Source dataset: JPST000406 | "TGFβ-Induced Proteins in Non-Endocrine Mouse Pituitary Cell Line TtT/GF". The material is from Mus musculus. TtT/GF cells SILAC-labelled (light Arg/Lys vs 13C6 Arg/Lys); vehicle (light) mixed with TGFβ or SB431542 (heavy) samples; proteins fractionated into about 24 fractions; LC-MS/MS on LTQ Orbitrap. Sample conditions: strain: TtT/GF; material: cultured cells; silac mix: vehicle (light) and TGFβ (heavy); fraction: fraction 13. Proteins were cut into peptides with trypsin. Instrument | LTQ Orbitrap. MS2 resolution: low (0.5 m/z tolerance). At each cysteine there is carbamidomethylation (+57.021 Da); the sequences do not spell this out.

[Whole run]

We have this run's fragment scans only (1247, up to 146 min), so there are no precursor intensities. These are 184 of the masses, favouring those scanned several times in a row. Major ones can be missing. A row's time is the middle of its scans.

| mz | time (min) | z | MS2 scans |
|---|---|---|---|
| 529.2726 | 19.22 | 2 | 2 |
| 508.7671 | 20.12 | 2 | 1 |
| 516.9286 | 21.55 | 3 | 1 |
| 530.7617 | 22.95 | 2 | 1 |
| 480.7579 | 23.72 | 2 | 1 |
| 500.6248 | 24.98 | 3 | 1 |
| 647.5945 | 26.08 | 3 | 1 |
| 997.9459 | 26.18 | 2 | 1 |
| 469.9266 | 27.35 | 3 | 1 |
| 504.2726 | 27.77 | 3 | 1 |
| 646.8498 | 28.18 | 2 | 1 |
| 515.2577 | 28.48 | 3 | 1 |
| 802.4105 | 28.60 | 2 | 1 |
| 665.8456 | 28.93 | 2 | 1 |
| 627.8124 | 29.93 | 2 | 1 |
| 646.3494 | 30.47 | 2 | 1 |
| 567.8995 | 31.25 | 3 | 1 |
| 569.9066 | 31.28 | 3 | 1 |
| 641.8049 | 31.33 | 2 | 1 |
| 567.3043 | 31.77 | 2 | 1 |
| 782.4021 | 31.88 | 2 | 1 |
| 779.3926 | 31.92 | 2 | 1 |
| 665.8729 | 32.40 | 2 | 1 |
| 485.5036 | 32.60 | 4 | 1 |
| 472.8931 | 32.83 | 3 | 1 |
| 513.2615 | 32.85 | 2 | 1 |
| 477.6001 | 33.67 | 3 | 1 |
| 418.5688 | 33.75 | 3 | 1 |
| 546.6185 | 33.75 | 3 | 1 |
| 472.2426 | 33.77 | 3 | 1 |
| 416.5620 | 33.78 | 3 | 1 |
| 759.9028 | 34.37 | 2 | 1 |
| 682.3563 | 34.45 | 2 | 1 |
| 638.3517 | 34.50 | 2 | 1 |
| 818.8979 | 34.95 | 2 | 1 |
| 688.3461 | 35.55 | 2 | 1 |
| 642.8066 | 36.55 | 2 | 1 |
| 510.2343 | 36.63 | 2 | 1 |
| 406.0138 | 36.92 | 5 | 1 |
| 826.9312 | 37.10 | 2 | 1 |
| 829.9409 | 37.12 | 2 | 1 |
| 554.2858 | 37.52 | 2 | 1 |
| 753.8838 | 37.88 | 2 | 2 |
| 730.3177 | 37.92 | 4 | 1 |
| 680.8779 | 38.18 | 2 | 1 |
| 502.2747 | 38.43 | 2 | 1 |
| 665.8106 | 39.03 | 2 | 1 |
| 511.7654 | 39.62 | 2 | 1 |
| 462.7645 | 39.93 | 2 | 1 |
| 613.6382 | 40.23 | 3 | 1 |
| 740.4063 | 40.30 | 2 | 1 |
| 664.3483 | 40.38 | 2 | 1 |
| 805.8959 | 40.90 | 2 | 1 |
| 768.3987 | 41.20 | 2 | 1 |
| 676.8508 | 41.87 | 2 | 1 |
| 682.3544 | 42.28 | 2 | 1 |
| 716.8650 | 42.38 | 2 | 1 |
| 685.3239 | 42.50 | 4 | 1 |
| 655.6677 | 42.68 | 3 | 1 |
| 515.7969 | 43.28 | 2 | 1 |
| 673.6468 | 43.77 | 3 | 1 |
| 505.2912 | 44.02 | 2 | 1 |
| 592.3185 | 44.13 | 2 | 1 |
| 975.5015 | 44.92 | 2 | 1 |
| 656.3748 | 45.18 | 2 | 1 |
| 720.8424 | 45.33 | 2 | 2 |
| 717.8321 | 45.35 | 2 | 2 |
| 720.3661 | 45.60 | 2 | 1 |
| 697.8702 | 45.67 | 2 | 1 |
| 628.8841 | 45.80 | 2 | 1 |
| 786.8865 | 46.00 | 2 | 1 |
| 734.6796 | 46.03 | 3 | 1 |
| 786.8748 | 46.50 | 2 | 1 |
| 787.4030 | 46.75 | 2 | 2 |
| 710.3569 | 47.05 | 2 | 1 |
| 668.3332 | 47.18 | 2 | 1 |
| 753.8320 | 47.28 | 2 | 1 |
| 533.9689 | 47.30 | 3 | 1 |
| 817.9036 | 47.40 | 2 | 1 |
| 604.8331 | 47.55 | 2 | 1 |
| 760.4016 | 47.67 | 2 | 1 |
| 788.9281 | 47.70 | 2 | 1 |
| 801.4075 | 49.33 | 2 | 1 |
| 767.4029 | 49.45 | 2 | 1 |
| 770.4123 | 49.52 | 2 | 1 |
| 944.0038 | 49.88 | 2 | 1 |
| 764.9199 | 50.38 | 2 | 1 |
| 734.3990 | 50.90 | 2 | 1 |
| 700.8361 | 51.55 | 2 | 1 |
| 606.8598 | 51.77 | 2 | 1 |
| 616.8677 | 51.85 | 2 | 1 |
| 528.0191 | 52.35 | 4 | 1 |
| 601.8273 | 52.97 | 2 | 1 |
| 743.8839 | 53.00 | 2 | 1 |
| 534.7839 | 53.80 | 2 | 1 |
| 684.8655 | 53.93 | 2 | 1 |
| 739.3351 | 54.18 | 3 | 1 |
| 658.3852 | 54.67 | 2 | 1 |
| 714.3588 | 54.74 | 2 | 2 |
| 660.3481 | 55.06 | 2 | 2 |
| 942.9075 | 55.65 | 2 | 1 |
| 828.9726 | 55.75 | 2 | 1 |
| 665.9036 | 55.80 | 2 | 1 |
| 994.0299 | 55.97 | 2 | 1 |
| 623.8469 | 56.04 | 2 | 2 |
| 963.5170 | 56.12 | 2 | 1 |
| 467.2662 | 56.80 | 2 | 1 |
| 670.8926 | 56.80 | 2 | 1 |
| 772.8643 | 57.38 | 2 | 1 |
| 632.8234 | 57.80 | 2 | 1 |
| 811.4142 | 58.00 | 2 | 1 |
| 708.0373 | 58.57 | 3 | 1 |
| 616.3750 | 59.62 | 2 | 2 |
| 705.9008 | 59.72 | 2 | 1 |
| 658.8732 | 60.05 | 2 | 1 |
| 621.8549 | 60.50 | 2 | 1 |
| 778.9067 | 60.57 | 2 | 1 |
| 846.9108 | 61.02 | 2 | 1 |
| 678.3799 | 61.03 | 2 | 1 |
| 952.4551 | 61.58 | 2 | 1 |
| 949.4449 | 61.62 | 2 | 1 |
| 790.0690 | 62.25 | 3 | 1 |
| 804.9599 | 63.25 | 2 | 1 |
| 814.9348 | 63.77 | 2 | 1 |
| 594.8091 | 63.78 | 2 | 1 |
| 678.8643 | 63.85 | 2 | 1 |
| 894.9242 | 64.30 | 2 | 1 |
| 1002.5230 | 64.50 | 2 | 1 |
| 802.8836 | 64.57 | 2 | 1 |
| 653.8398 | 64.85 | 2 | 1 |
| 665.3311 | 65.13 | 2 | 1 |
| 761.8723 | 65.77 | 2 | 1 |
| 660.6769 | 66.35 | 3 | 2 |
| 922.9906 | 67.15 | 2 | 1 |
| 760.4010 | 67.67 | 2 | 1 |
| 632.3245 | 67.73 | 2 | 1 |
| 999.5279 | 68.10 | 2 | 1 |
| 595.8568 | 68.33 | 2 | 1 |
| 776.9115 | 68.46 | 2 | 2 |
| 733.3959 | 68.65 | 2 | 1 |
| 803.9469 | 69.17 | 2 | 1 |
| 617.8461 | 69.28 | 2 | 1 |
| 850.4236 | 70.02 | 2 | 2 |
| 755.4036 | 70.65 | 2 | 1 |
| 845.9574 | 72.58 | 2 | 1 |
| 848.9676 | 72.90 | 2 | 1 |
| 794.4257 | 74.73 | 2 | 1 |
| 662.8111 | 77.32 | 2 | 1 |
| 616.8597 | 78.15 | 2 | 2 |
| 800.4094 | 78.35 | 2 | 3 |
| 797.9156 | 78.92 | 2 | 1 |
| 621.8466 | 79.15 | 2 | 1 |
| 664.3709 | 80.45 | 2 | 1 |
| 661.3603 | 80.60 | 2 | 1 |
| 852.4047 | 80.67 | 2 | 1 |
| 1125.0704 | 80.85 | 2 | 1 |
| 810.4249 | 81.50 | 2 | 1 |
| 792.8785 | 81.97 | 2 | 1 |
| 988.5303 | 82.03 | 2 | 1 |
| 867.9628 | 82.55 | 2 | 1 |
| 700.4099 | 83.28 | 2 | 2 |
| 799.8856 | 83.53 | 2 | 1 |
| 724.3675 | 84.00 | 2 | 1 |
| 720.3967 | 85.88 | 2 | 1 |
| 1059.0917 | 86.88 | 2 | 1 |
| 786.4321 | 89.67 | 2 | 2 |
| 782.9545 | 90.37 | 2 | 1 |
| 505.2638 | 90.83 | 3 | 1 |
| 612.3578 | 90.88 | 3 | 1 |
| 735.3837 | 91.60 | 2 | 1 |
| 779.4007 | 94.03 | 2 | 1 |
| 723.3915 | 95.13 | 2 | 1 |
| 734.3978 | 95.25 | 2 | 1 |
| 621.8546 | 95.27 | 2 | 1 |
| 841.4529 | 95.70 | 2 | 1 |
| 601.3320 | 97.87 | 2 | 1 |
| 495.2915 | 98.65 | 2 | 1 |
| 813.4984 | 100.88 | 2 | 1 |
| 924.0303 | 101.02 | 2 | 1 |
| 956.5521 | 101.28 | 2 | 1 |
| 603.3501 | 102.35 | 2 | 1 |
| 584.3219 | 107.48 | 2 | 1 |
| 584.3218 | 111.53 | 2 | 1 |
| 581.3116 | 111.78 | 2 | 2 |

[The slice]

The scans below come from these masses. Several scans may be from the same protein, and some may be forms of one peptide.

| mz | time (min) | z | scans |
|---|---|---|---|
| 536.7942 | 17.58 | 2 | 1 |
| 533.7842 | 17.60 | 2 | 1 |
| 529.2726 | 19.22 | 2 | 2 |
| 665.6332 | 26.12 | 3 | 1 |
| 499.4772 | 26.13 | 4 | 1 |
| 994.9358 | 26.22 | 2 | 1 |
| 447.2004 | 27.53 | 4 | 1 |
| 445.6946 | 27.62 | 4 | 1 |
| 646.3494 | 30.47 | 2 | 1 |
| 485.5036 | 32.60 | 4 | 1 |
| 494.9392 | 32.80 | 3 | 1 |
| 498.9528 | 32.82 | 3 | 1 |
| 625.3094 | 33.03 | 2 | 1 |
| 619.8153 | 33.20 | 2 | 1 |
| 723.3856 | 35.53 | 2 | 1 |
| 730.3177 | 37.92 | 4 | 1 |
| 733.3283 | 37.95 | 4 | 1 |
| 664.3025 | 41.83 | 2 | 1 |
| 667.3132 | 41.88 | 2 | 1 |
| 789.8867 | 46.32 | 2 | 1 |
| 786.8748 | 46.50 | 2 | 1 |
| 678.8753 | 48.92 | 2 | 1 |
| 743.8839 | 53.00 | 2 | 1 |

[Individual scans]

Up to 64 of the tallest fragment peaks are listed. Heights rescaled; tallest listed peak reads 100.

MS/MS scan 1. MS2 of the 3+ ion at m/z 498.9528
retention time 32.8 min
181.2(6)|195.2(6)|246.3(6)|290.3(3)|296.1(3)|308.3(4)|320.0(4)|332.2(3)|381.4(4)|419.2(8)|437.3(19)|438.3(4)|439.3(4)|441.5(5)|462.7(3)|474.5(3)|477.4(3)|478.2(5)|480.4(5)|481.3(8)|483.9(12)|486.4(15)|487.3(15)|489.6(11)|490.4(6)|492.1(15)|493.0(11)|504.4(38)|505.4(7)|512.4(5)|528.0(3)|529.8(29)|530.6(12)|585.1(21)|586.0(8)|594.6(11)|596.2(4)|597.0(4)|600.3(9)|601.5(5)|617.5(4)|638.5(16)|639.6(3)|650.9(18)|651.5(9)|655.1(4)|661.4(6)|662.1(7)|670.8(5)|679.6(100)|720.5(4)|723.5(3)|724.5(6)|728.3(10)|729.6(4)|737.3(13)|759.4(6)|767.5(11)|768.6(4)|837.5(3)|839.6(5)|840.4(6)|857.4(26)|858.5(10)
Assignments: y1 +R(+6.02) 181.2, y4 +PLL 504.4, y5 +K(+6.02) 638.5, y6 +E 767.5, y8²⁺ +YQ 529.8, y9²⁺ +E 594.6, y10²⁺ +I 650.9, y11²⁺ +G 679.6, b2 +HG 195.2, b4 +IE 437.3, b5 +Y 600.3, b6 +Q 728.3, b7 +E 857.4, y4-H2O 486.4, b4-H2O 419.2, y4-NH3 or b8-H2O²⁺ 487.3, b4 isotope 438.3, y4 isotope 505.4, y5 isotope 639.6, y6 isotope 768.6, b7 isotope 858.5
Proposed peptides: {"HGIEYQEK(+6.02)PLLR(+6.02)": "99%"}
From: Acyl-CoA 6-desaturase (Fads2, Q9Z0R9)

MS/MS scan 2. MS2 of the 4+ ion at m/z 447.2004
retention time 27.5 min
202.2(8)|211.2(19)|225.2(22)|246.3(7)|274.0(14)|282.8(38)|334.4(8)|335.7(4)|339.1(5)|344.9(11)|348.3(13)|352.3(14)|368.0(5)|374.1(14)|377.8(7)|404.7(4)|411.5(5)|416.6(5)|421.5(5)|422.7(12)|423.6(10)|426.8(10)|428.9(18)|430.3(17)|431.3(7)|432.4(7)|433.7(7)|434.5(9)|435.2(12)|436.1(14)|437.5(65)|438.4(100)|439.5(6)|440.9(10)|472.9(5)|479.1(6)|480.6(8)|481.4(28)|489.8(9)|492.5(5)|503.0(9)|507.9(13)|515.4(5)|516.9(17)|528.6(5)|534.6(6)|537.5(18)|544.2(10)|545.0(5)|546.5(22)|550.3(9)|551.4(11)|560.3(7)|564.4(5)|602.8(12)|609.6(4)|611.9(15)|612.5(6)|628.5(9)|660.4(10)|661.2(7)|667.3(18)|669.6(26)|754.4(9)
Assignments: y3 +GNR(+6.02) 352.3, y4 +E 481.4, y5 +W 667.3, y6 +S 754.4, y8²⁺ +SH 489.8, y9²⁺ +L 546.5, y10²⁺ +M 611.9, y11²⁺ +D 669.6, b2 +HS 225.2, b5 +SHD 564.4, b5²⁺ 282.8, b6²⁺ +M 348.3, b9²⁺ +LSH 516.9, b10²⁺ +S 560.3, y7-H2O²⁺ 437.5, b9-H2O²⁺ 507.9, b10-H2O²⁺ 551.4
Proposed peptides: {"HSSHDMLSHSWEGNR(+6.02)": "99%"}
From: Tight junction protein 2 (Tjp2, Q9Z0U1)

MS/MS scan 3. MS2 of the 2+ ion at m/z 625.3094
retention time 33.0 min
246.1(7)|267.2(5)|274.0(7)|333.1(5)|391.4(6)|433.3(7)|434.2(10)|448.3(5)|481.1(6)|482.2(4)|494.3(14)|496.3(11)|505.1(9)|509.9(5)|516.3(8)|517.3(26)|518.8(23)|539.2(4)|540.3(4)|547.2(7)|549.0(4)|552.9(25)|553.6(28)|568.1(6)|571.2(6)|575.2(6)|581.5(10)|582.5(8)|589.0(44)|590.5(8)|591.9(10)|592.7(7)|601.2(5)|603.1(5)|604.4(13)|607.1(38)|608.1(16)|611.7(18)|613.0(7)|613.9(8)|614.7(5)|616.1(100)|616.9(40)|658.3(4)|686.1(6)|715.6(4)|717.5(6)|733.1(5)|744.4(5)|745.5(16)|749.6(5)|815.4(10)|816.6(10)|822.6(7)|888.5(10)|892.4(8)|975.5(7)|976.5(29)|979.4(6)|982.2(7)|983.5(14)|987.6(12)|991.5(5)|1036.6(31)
Assignments: y2 +NK(+6.02) 267.2, y4 +IH 517.3, y6 +ID 745.5, y8 +CA 976.5, b2 +CL 274.0, b3 +C 434.2, b4 +A 505.1, b8 983.5, a2 246.1, parent-H2O²⁺ 616.1
Proposed peptides: {"CLCAIDIHNK(+6.02)": "98%"}
From: Ergosterol biosynthetic protein 28 homolog (Erg28, Q9ERY9)

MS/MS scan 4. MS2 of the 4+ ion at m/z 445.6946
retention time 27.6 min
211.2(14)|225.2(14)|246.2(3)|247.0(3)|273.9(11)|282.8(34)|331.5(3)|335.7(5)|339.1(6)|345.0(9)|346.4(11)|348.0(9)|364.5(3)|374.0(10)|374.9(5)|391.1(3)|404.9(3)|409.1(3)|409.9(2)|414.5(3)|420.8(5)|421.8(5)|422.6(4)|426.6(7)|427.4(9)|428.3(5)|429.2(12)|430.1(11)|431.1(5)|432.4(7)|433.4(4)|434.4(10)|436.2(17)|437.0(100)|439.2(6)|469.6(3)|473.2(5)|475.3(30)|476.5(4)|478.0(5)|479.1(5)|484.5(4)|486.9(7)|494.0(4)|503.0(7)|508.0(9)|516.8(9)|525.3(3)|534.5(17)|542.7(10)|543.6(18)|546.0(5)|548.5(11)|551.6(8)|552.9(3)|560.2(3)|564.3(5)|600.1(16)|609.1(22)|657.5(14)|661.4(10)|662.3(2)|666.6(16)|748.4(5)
Relative to scan 2, this peptide measures about 6.02 Da lighter. Recurring here: scan 2's b2, b5, b5²⁺ and b9²⁺. Shifted by that mass, divided by the ion's charge: scan 2's y3 to 346.4, y4 to 475.3, y5 to 661.4, y6 to 748.4, y8²⁺ to 486.9.
Assignments: y3 +GNR 346.4, y4 +E 475.3, y5 +W 661.4, y6 +S 748.4, y8²⁺ +SH 486.9, y9²⁺ +L 543.6, y10²⁺ +M 609.1, y11²⁺ +D 666.6, y14³⁺ +SSH 548.5, b2 +HS 225.2, b5 +SHD 564.3, b5²⁺ 282.8, b9²⁺ 516.8, b11³⁺ +SW 436.2, y9-H2O²⁺ 534.5, b9-H2O²⁺ 508.0, y4 isotope 476.5, y5 isotope 662.3
Proposed peptides: {"HSSHDMLSHSWEGNR": "99%"}
From: Tight junction protein 2 (Tjp2, Q9Z0U1)

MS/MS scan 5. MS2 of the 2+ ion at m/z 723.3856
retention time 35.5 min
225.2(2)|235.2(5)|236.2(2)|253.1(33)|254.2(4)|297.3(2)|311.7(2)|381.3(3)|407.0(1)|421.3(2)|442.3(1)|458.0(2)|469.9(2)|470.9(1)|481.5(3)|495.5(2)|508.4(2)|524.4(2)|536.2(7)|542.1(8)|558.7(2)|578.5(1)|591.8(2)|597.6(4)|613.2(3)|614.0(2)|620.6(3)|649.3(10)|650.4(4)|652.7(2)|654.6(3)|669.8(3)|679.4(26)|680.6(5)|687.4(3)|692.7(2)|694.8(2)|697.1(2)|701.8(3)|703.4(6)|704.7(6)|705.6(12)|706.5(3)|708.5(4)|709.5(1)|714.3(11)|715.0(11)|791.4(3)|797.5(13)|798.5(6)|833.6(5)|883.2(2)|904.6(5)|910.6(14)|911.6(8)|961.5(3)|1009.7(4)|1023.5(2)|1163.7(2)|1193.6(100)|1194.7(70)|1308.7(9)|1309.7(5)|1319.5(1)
Assignments: y6 542.1, y7 +A 613.2, y9 +AI 797.5, y10 +I 910.6, y11 +V 1009.7, y13 +PS 1193.6, y13²⁺ 597.6, y14 +D 1308.7, b2 +HD 253.1, b5 +PSV 536.2, b6 +I 649.3, b8 +AI 833.6, b9 +A 904.6, b10 +G 961.5, y4-NH3 381.3, y8-H2O 708.5, b2-H2O 235.2, a5 508.4, parent-H2O²⁺ 714.3, y7 isotope 614.0, b6 isotope 650.4, y9 isotope 798.5, y10 isotope 911.6, y13 isotope 1194.7, y14 isotope 1309.7
Proposed peptides: {"HDPSVIAIAGSSSAK(+6.02)": "99%"}
From: Nuclear pore complex protein Nup160 (Nup160, Q9Z0W3)

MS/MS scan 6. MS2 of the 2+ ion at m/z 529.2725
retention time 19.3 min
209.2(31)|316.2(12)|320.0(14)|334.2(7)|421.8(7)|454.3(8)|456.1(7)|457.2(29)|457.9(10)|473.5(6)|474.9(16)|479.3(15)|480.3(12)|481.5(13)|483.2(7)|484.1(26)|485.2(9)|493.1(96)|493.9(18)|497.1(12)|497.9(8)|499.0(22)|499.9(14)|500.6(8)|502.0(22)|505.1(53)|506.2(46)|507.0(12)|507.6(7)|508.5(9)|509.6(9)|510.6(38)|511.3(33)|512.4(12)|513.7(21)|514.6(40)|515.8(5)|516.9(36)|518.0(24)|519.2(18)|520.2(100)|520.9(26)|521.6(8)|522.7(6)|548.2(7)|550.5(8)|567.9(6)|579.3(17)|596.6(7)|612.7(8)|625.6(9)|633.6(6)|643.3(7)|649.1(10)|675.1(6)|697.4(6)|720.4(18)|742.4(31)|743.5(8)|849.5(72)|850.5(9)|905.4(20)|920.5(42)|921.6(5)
Assignments: y2 +YK(+6.02) 316.2, y3 +Y 479.3, y6 +AVA 720.4, y7 +E 849.5, y8 +A 920.5, b2 +HA 209.2, b6 579.3, b7 +Y 742.4, b8 +Y 905.4, parent-H2O²⁺ 520.2, b7 isotope 743.5, y7 isotope 850.5, y8 isotope 921.6
Proposed peptides: {"HAEAVAYYK(+6.02)": "99%"}
From: Small glutamine-rich tetratricopeptide repeat-containing protein alpha (Sgta, Q8BJU0)

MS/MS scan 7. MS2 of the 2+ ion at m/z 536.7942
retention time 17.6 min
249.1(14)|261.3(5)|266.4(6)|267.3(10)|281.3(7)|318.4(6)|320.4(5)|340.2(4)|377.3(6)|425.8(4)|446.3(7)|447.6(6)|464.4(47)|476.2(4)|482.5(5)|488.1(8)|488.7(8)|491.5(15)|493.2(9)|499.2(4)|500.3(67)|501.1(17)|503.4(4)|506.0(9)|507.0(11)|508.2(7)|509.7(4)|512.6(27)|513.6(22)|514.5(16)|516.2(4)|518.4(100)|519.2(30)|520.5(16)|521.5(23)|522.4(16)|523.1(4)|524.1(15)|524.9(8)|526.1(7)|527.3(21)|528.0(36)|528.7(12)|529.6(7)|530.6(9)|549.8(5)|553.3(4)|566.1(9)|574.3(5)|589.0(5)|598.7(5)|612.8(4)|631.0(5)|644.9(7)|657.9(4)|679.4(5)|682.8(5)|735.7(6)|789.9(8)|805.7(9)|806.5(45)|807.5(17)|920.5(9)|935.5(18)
Assignments: y7 806.5, y8 +E 935.5, b2 +HE 267.3, b5 +ANN 566.1, b6 +L 679.4, b8 +QL 920.5, y3-NH3 377.3, b2-H2O or y2-NH3 249.1, parent-H2O²⁺ 528.0
Proposed peptides: {"HEANNLQLK(+6.02)": "99%"}
From: Stress-induced-phosphoprotein 1 (Stip1, Q60864)

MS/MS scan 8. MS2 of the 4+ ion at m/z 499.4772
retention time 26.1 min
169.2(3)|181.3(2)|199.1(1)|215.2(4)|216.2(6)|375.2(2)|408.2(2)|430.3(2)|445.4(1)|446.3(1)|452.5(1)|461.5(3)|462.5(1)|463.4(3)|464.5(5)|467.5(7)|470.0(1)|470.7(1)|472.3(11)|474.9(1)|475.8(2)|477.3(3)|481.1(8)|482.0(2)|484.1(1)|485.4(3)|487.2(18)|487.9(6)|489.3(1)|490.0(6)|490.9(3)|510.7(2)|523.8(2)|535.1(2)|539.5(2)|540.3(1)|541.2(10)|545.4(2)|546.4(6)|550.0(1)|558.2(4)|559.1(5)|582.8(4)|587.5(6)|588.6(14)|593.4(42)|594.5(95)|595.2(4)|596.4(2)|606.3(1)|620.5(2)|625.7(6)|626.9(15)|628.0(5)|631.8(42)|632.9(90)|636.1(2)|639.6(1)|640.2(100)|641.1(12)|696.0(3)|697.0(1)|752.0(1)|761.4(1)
Assignments: y4 545.4, y8²⁺ 510.7, y9²⁺ +A 546.4, y13³⁺ 541.2, y14³⁺ +C 594.5, y15³⁺ +D 632.9, b2 +VD 215.2, b3 +C 375.2, y15-H2O³⁺ 626.9
Proposed peptides: {"VDCTQHYAVCSEHQVR(+6.02)": "99%"}
From: Thioredoxin domain-containing protein 5 (Txndc5, Q91W90)

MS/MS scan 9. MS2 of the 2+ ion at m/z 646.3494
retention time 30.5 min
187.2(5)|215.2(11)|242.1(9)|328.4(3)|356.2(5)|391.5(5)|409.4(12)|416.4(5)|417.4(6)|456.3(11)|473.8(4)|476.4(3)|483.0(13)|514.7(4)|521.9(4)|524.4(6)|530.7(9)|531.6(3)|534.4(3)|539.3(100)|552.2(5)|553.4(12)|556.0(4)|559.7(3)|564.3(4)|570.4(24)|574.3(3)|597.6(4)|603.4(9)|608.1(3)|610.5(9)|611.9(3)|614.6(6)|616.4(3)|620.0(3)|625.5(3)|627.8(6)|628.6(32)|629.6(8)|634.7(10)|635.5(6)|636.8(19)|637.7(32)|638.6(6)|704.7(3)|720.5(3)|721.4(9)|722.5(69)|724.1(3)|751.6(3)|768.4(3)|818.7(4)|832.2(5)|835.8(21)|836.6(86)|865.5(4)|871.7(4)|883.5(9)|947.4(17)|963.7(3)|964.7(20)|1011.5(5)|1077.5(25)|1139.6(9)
Assignments: y3 +QQK(+6.02) 409.4, y4 +D 524.4, y5 +T 625.5, y6 +P 722.5, y7 +N 836.6, y8 +Q 964.7, y8²⁺ 483.0, y9 +I 1077.5, y9²⁺ 539.3, b2 +TI 215.2, b4 +IQ 456.3, b5 +N 570.4, b7 +PT 768.4, b8 +D 883.5, b9 +Q 1011.5, b10 +Q 1139.6, y8-NH3 947.4, b5-NH3 553.4, b8-H2O 865.5, a2 187.2, parent-H2O²⁺ 637.7
Proposed peptides: {"TIIQNPTDQQK(+6.02)": "99%"}
From: Proliferation-associated protein 2G4 (Pa2g4, P50580)

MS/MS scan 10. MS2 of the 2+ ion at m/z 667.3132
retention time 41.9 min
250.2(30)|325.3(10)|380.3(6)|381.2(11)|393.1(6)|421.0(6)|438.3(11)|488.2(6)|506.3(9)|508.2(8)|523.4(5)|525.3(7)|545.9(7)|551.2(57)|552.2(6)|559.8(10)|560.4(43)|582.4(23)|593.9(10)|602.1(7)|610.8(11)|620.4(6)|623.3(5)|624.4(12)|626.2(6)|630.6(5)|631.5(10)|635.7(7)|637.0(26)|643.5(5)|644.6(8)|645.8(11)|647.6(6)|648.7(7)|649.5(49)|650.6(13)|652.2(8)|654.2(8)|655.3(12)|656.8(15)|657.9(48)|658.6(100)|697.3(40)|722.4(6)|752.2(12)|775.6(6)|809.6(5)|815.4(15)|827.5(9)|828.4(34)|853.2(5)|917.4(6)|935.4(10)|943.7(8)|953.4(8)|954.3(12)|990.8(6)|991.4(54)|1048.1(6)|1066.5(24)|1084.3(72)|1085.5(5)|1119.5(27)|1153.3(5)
Assignments: y2 +PK(+6.02) 250.2, y3 +M 381.2, y4 +G 438.3, y5 +S 525.3, y6 +G 582.4, y7 +D 697.3, y8 +M 828.4, y9 +Y 991.4, y10 +Q 1119.5, y10²⁺ 560.4, y11²⁺ +T 610.8, b4 506.3, b6 +MD 752.2, b9 +GSG 953.4, b10 +M 1084.3, y5-NH3 508.2, b3-H2O 325.3, b4-H2O 488.2, b5-NH3 620.4, b9-H2O 935.4, b10-H2O 1066.5, parent-H2O²⁺ 658.6, b10 isotope 1085.5
Proposed peptides: {"LTQYMDGSGMPK(+6.02)": "99%"}
From: Calcium/calmodulin-dependent protein kinase type II subunit delta (Camk2d, Q6PHZ2)

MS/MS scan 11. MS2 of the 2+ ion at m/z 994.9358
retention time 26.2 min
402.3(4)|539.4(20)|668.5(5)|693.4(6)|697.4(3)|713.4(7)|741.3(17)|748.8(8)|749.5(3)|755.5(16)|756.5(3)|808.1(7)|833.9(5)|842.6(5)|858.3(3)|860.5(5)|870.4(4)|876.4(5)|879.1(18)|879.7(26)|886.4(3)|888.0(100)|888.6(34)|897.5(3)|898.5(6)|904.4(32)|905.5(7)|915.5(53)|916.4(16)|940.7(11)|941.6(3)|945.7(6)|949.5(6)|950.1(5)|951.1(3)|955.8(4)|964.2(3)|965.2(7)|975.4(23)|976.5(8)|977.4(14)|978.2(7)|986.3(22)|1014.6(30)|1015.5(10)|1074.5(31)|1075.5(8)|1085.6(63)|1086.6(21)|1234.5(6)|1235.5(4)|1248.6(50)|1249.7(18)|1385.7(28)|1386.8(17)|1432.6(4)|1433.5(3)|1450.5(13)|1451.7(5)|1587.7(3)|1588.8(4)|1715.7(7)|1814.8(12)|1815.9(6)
Assignments: y3 +QVR 402.3, y4 +H 539.4, y5 +E 668.5, y6 +S 755.5, y7 +C 915.5, y8 +V 1014.6, y9 +A 1085.6, y10 +Y 1248.6, y11 +H 1385.7, y11²⁺ 693.4, y13²⁺ +TQ 808.1, y14²⁺ +C 888.0, y15²⁺ +D 945.7, b6 741.3, b7 +Y 904.4, b8 +A 975.4, b9 +V 1074.5, b10 +C 1234.5, b12 +SE 1450.5, b13 +H 1587.7, b14 +Q 1715.7, b15 +V 1814.8, y7-H2O 897.5, y7-NH3 898.5, y14-H2O²⁺ 879.1, b7-H2O 886.4, b12-H2O 1432.6, a6 713.4, a7 876.4, parent-H2O²⁺ 986.3, y6 isotope 756.5, b7 isotope 905.5, y7 isotope 916.4, b8 isotope 976.5, y8 isotope 1015.5, b9 isotope 1075.5, y9 isotope 1086.6, b10 isotope 1235.5, y10 isotope 1249.7, y11 isotope 1386.8, b12 isotope 1451.7, b15 isotope 1815.9
Proposed peptides: {"VDCTQHYAVCSEHQVR": "99%"}
From: Thioredoxin domain-containing protein 5 (Txndc5, Q91W90)

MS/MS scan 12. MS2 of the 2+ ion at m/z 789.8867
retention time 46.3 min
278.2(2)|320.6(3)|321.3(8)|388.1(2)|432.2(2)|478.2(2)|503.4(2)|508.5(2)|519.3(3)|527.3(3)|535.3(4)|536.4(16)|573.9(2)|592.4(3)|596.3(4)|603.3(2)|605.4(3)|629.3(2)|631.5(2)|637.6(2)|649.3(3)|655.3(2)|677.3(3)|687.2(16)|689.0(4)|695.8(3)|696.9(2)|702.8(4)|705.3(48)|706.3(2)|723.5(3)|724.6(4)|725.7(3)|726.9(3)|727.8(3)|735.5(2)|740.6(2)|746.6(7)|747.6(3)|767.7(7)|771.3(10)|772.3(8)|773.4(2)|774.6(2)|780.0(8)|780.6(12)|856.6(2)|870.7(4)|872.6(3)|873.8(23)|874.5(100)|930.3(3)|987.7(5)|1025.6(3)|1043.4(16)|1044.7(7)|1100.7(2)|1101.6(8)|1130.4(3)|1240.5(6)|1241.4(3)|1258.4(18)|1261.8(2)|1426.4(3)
Assignments: y3 +PAK(+6.02) 321.3, y5 +SQ 536.4, y6 +I 649.3, y8 +PQ 874.5, y9 +L 987.7, y10 +G 1044.7, y11 +G 1101.6, y12 +C 1261.8, y13²⁺ +D 689.0, y14²⁺ +A 724.6, b4 478.2, b5 +G 535.3, b6 +G 592.4, b7 +L 705.3, b9 +PQ 930.3, b10 +I 1043.4, b11 +S 1130.4, b12 +Q 1258.4, y4-NH3 432.2, y5-NH3 519.3, y8-H2O 856.6, b7-H2O 687.2, b10-H2O 1025.6, b12-H2O 1240.5, parent-H2O²⁺ 780.6, b7 isotope 706.3, b12-H2O isotope 1241.4
Proposed peptides: {"MADCGGLPQISQPAK(+6.02)": "99%"}
From: Protein NDRG1 (Ndrg1, Q62433)

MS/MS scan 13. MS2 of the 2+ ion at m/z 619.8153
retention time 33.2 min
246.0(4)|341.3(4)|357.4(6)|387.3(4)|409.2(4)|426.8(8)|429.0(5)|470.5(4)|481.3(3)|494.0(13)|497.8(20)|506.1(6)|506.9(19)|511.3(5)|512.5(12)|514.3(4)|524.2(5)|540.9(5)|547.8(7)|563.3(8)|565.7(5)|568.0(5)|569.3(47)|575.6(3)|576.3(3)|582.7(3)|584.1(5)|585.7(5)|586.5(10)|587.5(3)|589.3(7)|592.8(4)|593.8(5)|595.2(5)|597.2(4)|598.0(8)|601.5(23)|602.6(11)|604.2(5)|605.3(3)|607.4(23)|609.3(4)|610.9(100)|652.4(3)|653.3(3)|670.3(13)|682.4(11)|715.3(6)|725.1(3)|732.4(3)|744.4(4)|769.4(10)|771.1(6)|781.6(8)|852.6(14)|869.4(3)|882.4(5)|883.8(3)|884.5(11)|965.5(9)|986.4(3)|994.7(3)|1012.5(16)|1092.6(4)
Assignments: y2 +CR(+6.02) 341.3, y4 +GN 512.5, y5 +G 569.3, y6 +L 682.4, y7 +S 769.4, y8 +D 884.5, y9 +Q 1012.5, y9²⁺ 506.9, b6 670.3, y9-H2O²⁺ 497.8, b6-H2O 652.4, parent-H2O²⁺ 610.9
Proposed peptides: {"ILQDSLGGNCR(+6.02)": "99%"}
From: Kinesin-1 heavy chain (Kif5b, Q61768) (or a close relative)

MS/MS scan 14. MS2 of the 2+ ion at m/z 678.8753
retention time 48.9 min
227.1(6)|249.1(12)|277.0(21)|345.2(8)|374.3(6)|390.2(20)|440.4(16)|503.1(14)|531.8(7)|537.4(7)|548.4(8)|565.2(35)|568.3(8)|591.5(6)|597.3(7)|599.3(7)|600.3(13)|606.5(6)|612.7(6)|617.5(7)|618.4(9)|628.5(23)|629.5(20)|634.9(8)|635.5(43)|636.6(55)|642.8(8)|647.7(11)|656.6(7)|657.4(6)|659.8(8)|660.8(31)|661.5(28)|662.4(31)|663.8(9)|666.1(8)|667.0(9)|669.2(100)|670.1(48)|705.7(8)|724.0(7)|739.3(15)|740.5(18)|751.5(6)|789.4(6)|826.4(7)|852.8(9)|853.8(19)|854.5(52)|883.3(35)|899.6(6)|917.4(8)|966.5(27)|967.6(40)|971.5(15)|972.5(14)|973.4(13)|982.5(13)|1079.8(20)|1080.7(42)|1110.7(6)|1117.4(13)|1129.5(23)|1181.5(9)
Assignments: y4 440.4, y5 +Q 568.3, y6 +T 669.2, y7 +A 740.5, y8 +N 854.5, y9 +L 967.6, y10 +I 1080.7, b2 +YL 277.0, b3 +I 390.2, b5 +LN 617.5, b7 +AT 789.4, b8 +Q 917.4, b5-H2O 599.3, b5-NH3 600.3, b8-H2O 899.6, b9-NH3 971.5, a2 249.1
Proposed peptides: {"YLILNATQAESK(+6.02)": "99%"}
From: 14-3-3 protein beta/alpha (Ywhab, Q9CQV8)

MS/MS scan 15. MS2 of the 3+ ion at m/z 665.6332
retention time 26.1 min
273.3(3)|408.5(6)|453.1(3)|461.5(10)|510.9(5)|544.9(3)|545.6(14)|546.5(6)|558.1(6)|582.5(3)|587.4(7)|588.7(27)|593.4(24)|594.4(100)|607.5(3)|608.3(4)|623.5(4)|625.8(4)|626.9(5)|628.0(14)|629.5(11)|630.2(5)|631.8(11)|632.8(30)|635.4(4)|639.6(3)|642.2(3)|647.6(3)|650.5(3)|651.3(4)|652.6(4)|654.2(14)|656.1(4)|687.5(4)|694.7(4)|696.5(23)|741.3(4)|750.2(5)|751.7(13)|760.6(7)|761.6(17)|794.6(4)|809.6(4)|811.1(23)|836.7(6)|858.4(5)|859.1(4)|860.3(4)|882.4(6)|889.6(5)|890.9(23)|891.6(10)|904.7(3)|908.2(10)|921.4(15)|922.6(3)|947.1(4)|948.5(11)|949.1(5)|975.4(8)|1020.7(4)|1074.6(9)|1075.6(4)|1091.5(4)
The same neutral mass as scan 8, in a different charge state and at about the same time. Recurring here: scan 8's y4, y8²⁺, y14³⁺ and y15³⁺.
Assignments: y3 +QVR(+6.02) 408.5, y4 +H 545.6, y6 +SE 761.6, y7 +C 921.4, y7²⁺ 461.5, y8 +V 1020.7, y8²⁺ 510.9, y9 +A 1091.5, y10²⁺ +Y 628.0, y11²⁺ +H 696.5, y12²⁺ +Q 760.6, y13²⁺ +T 811.1, y14²⁺ +C 890.9, y14³⁺ 594.4, y15²⁺ +D 948.5, y15³⁺ 632.8, b6 741.3, b8 +YA 975.4, b9 +V 1074.6, b13²⁺ 794.6, b14²⁺ +Q 858.4, b15²⁺ +V 908.2, y12-H2O²⁺ 751.7, y7 isotope 922.6, b9 isotope 1075.6
Proposed peptides: {"VDCTQHYAVCSEHQVR(+6.02)": "99%"}
From: Thioredoxin domain-containing protein 5 (Txndc5, Q91W90)

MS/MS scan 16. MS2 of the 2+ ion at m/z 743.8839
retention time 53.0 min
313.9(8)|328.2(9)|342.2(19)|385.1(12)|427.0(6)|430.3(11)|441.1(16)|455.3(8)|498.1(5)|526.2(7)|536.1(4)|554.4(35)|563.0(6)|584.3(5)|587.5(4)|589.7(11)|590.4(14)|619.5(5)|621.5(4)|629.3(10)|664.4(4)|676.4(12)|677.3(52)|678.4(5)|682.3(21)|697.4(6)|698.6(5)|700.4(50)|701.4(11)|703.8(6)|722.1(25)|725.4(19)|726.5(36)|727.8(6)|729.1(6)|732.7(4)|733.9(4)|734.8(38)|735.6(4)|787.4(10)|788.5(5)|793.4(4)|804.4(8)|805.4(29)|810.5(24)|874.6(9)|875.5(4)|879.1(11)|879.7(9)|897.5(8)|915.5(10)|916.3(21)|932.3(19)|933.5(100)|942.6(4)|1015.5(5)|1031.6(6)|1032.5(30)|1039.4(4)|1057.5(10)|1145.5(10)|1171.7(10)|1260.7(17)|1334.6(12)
Assignments: y3 +NYK(+6.02) 430.3, y4 +C 590.4, y5 +S 677.3, y6 +Q 805.4, y7 +Q 933.5, y8 +V 1032.5, y9 +L 1145.5, y10 +D 1260.7, b3 +LLD 342.2, b4 +L 455.3, b5 +V 554.4, b6 +Q 682.3, b7 +Q 810.5, b8 +S 897.5, b9 +C 1057.5, b10 +N 1171.7, b11 +Y 1334.6, y6-H2O 787.4, y7-H2O 915.5, y7-NH3 916.3, y8-NH3 1015.5, b6-H2O 664.4, b7-NH3 793.4, parent-H2O²⁺ 734.8, y5 isotope 678.4, y6-H2O isotope 788.5
Proposed peptides: {"LLDLVQQSCNYK(+6.02)": "99%"}
From: NHP2-like protein 1 (Snu13, Q9D0T1)

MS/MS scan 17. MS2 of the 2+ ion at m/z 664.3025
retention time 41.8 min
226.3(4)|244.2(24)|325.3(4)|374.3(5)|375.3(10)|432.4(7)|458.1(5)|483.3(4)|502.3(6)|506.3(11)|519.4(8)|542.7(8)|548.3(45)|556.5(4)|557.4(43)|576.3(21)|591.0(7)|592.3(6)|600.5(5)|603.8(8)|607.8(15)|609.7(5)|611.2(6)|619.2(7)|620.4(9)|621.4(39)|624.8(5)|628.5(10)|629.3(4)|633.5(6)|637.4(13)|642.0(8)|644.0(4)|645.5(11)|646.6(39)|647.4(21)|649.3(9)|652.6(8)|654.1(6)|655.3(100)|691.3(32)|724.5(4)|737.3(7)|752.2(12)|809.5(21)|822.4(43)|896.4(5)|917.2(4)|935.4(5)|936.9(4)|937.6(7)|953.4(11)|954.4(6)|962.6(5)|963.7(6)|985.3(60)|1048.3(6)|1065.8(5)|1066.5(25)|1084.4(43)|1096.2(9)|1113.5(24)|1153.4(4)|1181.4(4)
Compared with scan 10, the neutral mass is about 6.02 Da lighter. Recurring here: scan 10's b4, b6, b9 and b10. Moved by the same mass: scan 10's y2 to 244.2, y3 to 375.3, y4 to 432.4, y5 to 519.4, y6 to 576.3.
Assignments: y2 +PK 244.2, y3 +M 375.3, y4 +G 432.4, y5 +S 519.4, y6 +G 576.3, y7 +D 691.3, y8 +M 822.4, y9 +Y 985.3, y10 +Q 1113.5, y10²⁺ 557.4, y11²⁺ +T 607.8, b4 506.3, b5 +M 637.4, b6 +D 752.2, b7 +G 809.5, b8 +S 896.4, b9 +G 953.4, b10 +M 1084.4, b11 +P 1181.4, y2-H2O 226.3, y5-NH3 502.3, y10-H2O²⁺ 548.3, b3-H2O 325.3, b5-NH3 620.4, b9-H2O 935.4, b10-H2O 1066.5, parent-H2O²⁺ 655.3, b9 isotope 954.4
Proposed peptides: {"LTQYMDGSGMPK": "99%"}
From: Calcium/calmodulin-dependent protein kinase type II subunit delta (Camk2d, Q6PHZ2)

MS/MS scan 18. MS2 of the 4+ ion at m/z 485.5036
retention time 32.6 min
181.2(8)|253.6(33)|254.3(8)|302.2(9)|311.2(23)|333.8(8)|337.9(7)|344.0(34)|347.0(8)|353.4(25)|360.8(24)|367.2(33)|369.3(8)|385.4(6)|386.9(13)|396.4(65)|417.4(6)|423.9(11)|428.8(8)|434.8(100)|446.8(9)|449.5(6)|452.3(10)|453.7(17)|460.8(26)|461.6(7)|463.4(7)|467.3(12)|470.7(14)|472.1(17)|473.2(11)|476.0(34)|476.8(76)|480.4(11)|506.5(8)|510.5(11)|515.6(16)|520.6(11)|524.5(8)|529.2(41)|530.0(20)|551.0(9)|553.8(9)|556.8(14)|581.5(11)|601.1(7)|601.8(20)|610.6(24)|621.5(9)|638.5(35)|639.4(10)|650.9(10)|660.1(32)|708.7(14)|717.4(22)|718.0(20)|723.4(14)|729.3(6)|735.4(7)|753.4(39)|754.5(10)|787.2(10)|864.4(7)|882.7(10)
Assignments: y1 +R(+6.02) 181.2, y2 +W 367.2, y3 +L 480.4, y4 +T 581.5, y5 +G 638.5, y6 +D 753.4, y7 +E 882.7, y8²⁺ +H 510.5, y9²⁺ +S 553.8, y10²⁺ +L 610.6, y11²⁺ +V 660.1, y12²⁺ +D 717.4, y13³⁺ +H 524.5, y14³⁺ +P 556.8, b3 +HK(+6.02)P 369.3, b4 +H 506.5, b4²⁺ 253.6, b5²⁺ +D 311.2, b6²⁺ +V 360.8, b7²⁺ +L 417.4, b8²⁺ +S 460.8, b9²⁺ +H 529.2, b9³⁺ 353.4, b10³⁺ +E 396.4, b11³⁺ +D 434.8, b14²⁺ +GTL 787.2, y3-NH3 463.4, y6-H2O 735.4, y7-H2O 864.4, y5 isotope 639.4, y6 isotope 754.5
Proposed peptides: {"HK(+6.02)PHDVLSHEDGTLWR(+6.02)": "99%"}
From: Nucleoporin NUP188 (Nup188, Q6ZQH8)

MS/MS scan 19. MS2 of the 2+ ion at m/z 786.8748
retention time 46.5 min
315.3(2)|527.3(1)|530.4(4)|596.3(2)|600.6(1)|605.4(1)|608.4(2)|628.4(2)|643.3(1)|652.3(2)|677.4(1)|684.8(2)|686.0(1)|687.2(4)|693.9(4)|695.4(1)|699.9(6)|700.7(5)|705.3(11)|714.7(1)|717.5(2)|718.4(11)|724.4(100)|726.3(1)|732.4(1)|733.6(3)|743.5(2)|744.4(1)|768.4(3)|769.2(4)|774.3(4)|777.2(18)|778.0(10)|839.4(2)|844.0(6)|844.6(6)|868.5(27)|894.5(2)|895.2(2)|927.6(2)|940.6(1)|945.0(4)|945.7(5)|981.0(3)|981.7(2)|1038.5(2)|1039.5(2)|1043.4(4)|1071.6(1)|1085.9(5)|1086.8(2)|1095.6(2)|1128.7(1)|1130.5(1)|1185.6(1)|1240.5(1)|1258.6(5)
Compared with scan 12, this peptide measures about 6.02 Da lighter. Recurring here: scan 12's b7, b10 and b12. Moved by the same mass: scan 12's y3 to 315.3, y5 to 530.4, y8 to 868.5, y9 to 981.7, y11 to 1095.6.
Assignments: y3 +PAK 315.3, y5 +SQ 530.4, y8 +PQI 868.5, y9 +L 981.7, y11 +GG 1095.6, b7 705.3, b10 +PQI 1043.4, b12 +SQ 1258.6, b7-H2O 687.2, a8 774.3
Proposed peptides: {"MADCGGLPQISQPAK": "99%"}
From: Protein NDRG1 (Ndrg1, Q62433)

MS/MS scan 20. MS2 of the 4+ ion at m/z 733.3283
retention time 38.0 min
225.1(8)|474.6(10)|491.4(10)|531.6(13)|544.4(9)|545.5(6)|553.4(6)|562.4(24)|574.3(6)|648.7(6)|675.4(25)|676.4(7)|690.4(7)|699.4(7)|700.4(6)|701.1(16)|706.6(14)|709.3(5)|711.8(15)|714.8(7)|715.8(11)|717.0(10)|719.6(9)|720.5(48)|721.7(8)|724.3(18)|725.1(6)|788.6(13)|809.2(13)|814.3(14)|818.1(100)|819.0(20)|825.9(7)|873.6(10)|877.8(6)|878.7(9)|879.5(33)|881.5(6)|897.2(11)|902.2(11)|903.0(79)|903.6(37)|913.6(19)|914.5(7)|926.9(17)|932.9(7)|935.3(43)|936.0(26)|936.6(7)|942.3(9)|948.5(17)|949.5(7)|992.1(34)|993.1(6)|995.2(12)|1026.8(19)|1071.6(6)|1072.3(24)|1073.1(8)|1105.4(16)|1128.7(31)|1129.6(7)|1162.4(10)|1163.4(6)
Assignments: y4 491.4, y5 +A 562.4, y6 +L 675.4, y7 +L 788.6, y8 +C 948.5, y9²⁺ +I 531.6, y15²⁺ 818.1, y17²⁺ +GK(+6.02) 913.6, y18²⁺ +Y 995.2, y19³⁺ +Q 706.6, y23³⁺ 879.5, y24³⁺ +A 903.0, b2 +SH 225.1, b6 699.4, b7 +D 814.3, b8 +Q 942.3, b9 +Y 1105.4, b9²⁺ 553.4, b10 +G 1162.4, b11²⁺ +K(+6.02) 648.7, b16²⁺ 877.8, b17²⁺ +D 935.3, b18²⁺ +I 992.1, b19²⁺ +C 1072.3, b20²⁺ +L 1128.7, y6 isotope 676.4, y8 isotope 949.5, b10 isotope 1163.4
Proposed peptides: {"SHACENDQYGK(+6.02)PGGCSDICLLANSHK(+6.02)": "99%"}
From: Prolow-density lipoprotein receptor-related protein 1 (Lrp1, Q91ZX7)

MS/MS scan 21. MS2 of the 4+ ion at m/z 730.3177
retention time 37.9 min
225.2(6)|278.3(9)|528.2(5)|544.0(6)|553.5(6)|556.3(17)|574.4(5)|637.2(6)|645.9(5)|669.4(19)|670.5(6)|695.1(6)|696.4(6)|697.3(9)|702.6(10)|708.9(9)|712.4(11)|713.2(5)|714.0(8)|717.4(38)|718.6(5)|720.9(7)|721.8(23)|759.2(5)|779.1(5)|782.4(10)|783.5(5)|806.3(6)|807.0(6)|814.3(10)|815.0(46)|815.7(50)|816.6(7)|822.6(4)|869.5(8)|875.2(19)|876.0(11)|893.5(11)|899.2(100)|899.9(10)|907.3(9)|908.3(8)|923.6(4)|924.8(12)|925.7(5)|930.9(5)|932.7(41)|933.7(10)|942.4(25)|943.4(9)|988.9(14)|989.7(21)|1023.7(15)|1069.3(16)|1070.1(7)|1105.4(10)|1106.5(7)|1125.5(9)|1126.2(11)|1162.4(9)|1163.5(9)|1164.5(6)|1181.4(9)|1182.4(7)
Relative to scan 20, the neutral mass is about 12.04 Da lighter. Recurring here: that scan's b2, b7, b9 and b10. Shifted by that mass, divided by the ion's charge: that scan's y17²⁺ to 907.3, y19³⁺ to 702.6.
Assignments: y5 556.3, y6 +L 669.4, y7 +L 782.4, y15²⁺ 815.0, y17²⁺ +GK 907.3, y19³⁺ +QY 702.6, b2 +SH 225.2, b7 814.3, b9 +QY 1105.4, b10 +G 1162.4, b11²⁺ +K 645.9, b17²⁺ 932.7, b19²⁺ +IC 1069.3, b20²⁺ +L 1125.5, b25³⁺ 924.8, b13-H2O²⁺ 714.0, y23³⁺ or b16²⁺ 875.2, y24³⁺ or y17-NH3²⁺ 899.2, y8 or b8 942.4, b18²⁺ or y18²⁺ 988.9, y6 isotope 670.5, y7 isotope 783.5, b9 isotope 1106.5
Proposed peptides: {"SHACENDQYGKPGGCSDICLLANSHK": "99%"}
From: Prolow-density lipoprotein receptor-related protein 1 (Lrp1, Q91ZX7)

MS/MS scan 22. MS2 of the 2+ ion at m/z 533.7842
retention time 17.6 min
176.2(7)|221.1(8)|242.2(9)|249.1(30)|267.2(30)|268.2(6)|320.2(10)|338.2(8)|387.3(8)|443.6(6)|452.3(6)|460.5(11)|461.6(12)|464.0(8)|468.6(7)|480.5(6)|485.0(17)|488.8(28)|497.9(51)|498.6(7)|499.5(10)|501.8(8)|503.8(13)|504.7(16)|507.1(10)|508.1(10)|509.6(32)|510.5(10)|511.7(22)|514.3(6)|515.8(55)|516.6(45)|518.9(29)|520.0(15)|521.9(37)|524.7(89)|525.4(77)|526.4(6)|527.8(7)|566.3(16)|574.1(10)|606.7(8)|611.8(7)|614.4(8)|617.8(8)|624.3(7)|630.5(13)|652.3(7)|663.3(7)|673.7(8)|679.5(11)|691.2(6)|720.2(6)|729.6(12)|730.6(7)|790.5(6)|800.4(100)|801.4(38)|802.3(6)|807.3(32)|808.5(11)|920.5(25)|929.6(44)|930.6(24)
Compared with scan 7, the neutral mass is about 6.02 Da lighter. The peaks in common include scan 7's b2, b5, b6 and b8. Moved by the same mass: that scan's y7 to 800.4, y8 to 929.6.
Assignments: y6 729.6, y7 +A 800.4, y8 +E 929.6, b2 +HE 267.2, b3 +A 338.2, b4 +N 452.3, b5 +N 566.3, b6 +L 679.5, b7 +Q 807.3, b8 +L 920.5, y2-H2O 242.2, b2-H2O 249.1, b3-H2O 320.2, b7-NH3 790.5, parent-H2O²⁺ 524.7, y6 isotope 730.6, y7 isotope 801.4, y8 isotope 930.6
Proposed peptides: {"HEANNLQLK": "99%"}
From: Stress-induced-phosphoprotein 1 (Stip1, Q60864)

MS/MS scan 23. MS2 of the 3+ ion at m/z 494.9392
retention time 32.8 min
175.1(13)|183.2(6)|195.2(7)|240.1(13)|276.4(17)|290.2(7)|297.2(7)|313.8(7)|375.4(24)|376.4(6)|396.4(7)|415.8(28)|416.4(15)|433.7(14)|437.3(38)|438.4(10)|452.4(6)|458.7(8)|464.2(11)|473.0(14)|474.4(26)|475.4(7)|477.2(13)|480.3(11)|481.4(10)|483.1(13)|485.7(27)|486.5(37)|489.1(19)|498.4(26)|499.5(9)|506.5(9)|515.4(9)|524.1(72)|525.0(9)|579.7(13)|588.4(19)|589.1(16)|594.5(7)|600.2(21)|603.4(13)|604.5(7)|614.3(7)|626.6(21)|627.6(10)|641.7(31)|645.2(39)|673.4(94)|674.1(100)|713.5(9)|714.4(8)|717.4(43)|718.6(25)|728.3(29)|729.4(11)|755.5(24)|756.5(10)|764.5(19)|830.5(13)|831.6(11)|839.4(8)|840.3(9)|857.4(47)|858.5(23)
Relative to scan 1, the neutral mass is about 12.04 Da lighter. Shared peaks include scan 1's b2, b4, b5, b6 and b7. Shifted by that mass, divided by the ion's charge: scan 1's y5 to 626.6, y6 to 755.5, y8²⁺ to 524.1, y9²⁺ to 588.4, y10²⁺ to 645.2.
Assignments: y1 +R 175.1, y4 +PLL 498.4, y5 +K 626.6, y5²⁺ 313.8, y6 +E 755.5, y8²⁺ +YQ 524.1, y9²⁺ +E 588.4, y10²⁺ +I 645.2, y11²⁺ +G 673.4, b2 +HG 195.2, b4 +IE 437.3, b5 +Y 600.2, b6 +Q 728.3, b7 +E 857.4, y4-H2O 480.3, b3-H2O 290.2, b7-H2O 839.4, parent-H2O³⁺ 489.1, b4 isotope 438.4, y4 isotope 499.5, y5 isotope 627.6, b6 isotope 729.4, y6 isotope 756.5, b7 isotope 858.5
Proposed peptides: {"HGIEYQEKPLLR": "99%"}
From: Acyl-CoA 6-desaturase (Fads2, Q9Z0R9)

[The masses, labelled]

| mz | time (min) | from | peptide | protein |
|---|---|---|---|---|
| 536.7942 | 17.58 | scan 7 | HEANNLQLK(+6.02) | Stip1 |
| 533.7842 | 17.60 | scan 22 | HEANNLQLK | Stip1 |
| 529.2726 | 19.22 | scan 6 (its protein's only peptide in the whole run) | HAEAVAYYK(+6.02) | Sgta (rests on one peptide) |
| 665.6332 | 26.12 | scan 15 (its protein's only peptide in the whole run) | VDCTQHYAVCSEHQVR(+6.02) | Txndc5 (rests on one peptide) |
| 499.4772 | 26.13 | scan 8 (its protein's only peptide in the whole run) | VDCTQHYAVCSEHQVR(+6.02) | Txndc5 (rests on one peptide) |
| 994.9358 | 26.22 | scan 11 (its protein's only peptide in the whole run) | VDCTQHYAVCSEHQVR | Txndc5 (rests on one peptide) |
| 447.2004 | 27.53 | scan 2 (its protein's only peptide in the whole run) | HSSHDMLSHSWEGNR(+6.02) | Tjp2 (rests on one peptide) |
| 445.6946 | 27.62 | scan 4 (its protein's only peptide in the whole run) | HSSHDMLSHSWEGNR | Tjp2 (rests on one peptide) |
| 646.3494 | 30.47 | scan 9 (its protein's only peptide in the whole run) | TIIQNPTDQQK(+6.02) | Pa2g4 (rests on one peptide) |
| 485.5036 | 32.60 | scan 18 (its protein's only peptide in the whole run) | HK(+6.02)PHDVLSHEDGTLWR(+6.02) | Nup188 (rests on one peptide) |
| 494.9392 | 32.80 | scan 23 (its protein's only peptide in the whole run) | HGIEYQEKPLLR | Fads2 (rests on one peptide) |
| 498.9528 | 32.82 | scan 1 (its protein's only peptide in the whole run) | HGIEYQEK(+6.02)PLLR(+6.02) | Fads2 (rests on one peptide) |
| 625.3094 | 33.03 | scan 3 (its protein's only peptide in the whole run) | CLCAIDIHNK(+6.02) | Erg28 (rests on one peptide) |
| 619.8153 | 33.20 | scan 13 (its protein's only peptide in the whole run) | ILQDSLGGNCR(+6.02) | Kif5b (or a close relative) (rests on one peptide) |
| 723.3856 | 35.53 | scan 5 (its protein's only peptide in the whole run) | HDPSVIAIAGSSSAK(+6.02) | Nup160 (rests on one peptide) |
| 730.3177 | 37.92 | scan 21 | SHACENDQYGKPGGCSDICLLANSHK | Lrp1 |
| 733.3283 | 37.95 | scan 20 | SHACENDQYGK(+6.02)PGGCSDICLLANSHK(+6.02) | Lrp1 |
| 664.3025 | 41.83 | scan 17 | LTQYMDGSGMPK | Camk2d |
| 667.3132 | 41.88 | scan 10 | LTQYMDGSGMPK(+6.02) | Camk2d |
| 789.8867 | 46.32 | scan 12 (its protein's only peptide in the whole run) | MADCGGLPQISQPAK(+6.02) | Ndrg1 (rests on one peptide) |
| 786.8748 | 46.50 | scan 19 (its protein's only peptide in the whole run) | MADCGGLPQISQPAK | Ndrg1 (rests on one peptide) |
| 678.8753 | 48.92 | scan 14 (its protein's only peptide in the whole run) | YLILNATQAESK(+6.02) | Ywhab (rests on one peptide) |
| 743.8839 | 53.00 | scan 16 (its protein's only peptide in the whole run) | LLDLVQQSCNYK(+6.02) | Snu13 (rests on one peptide) |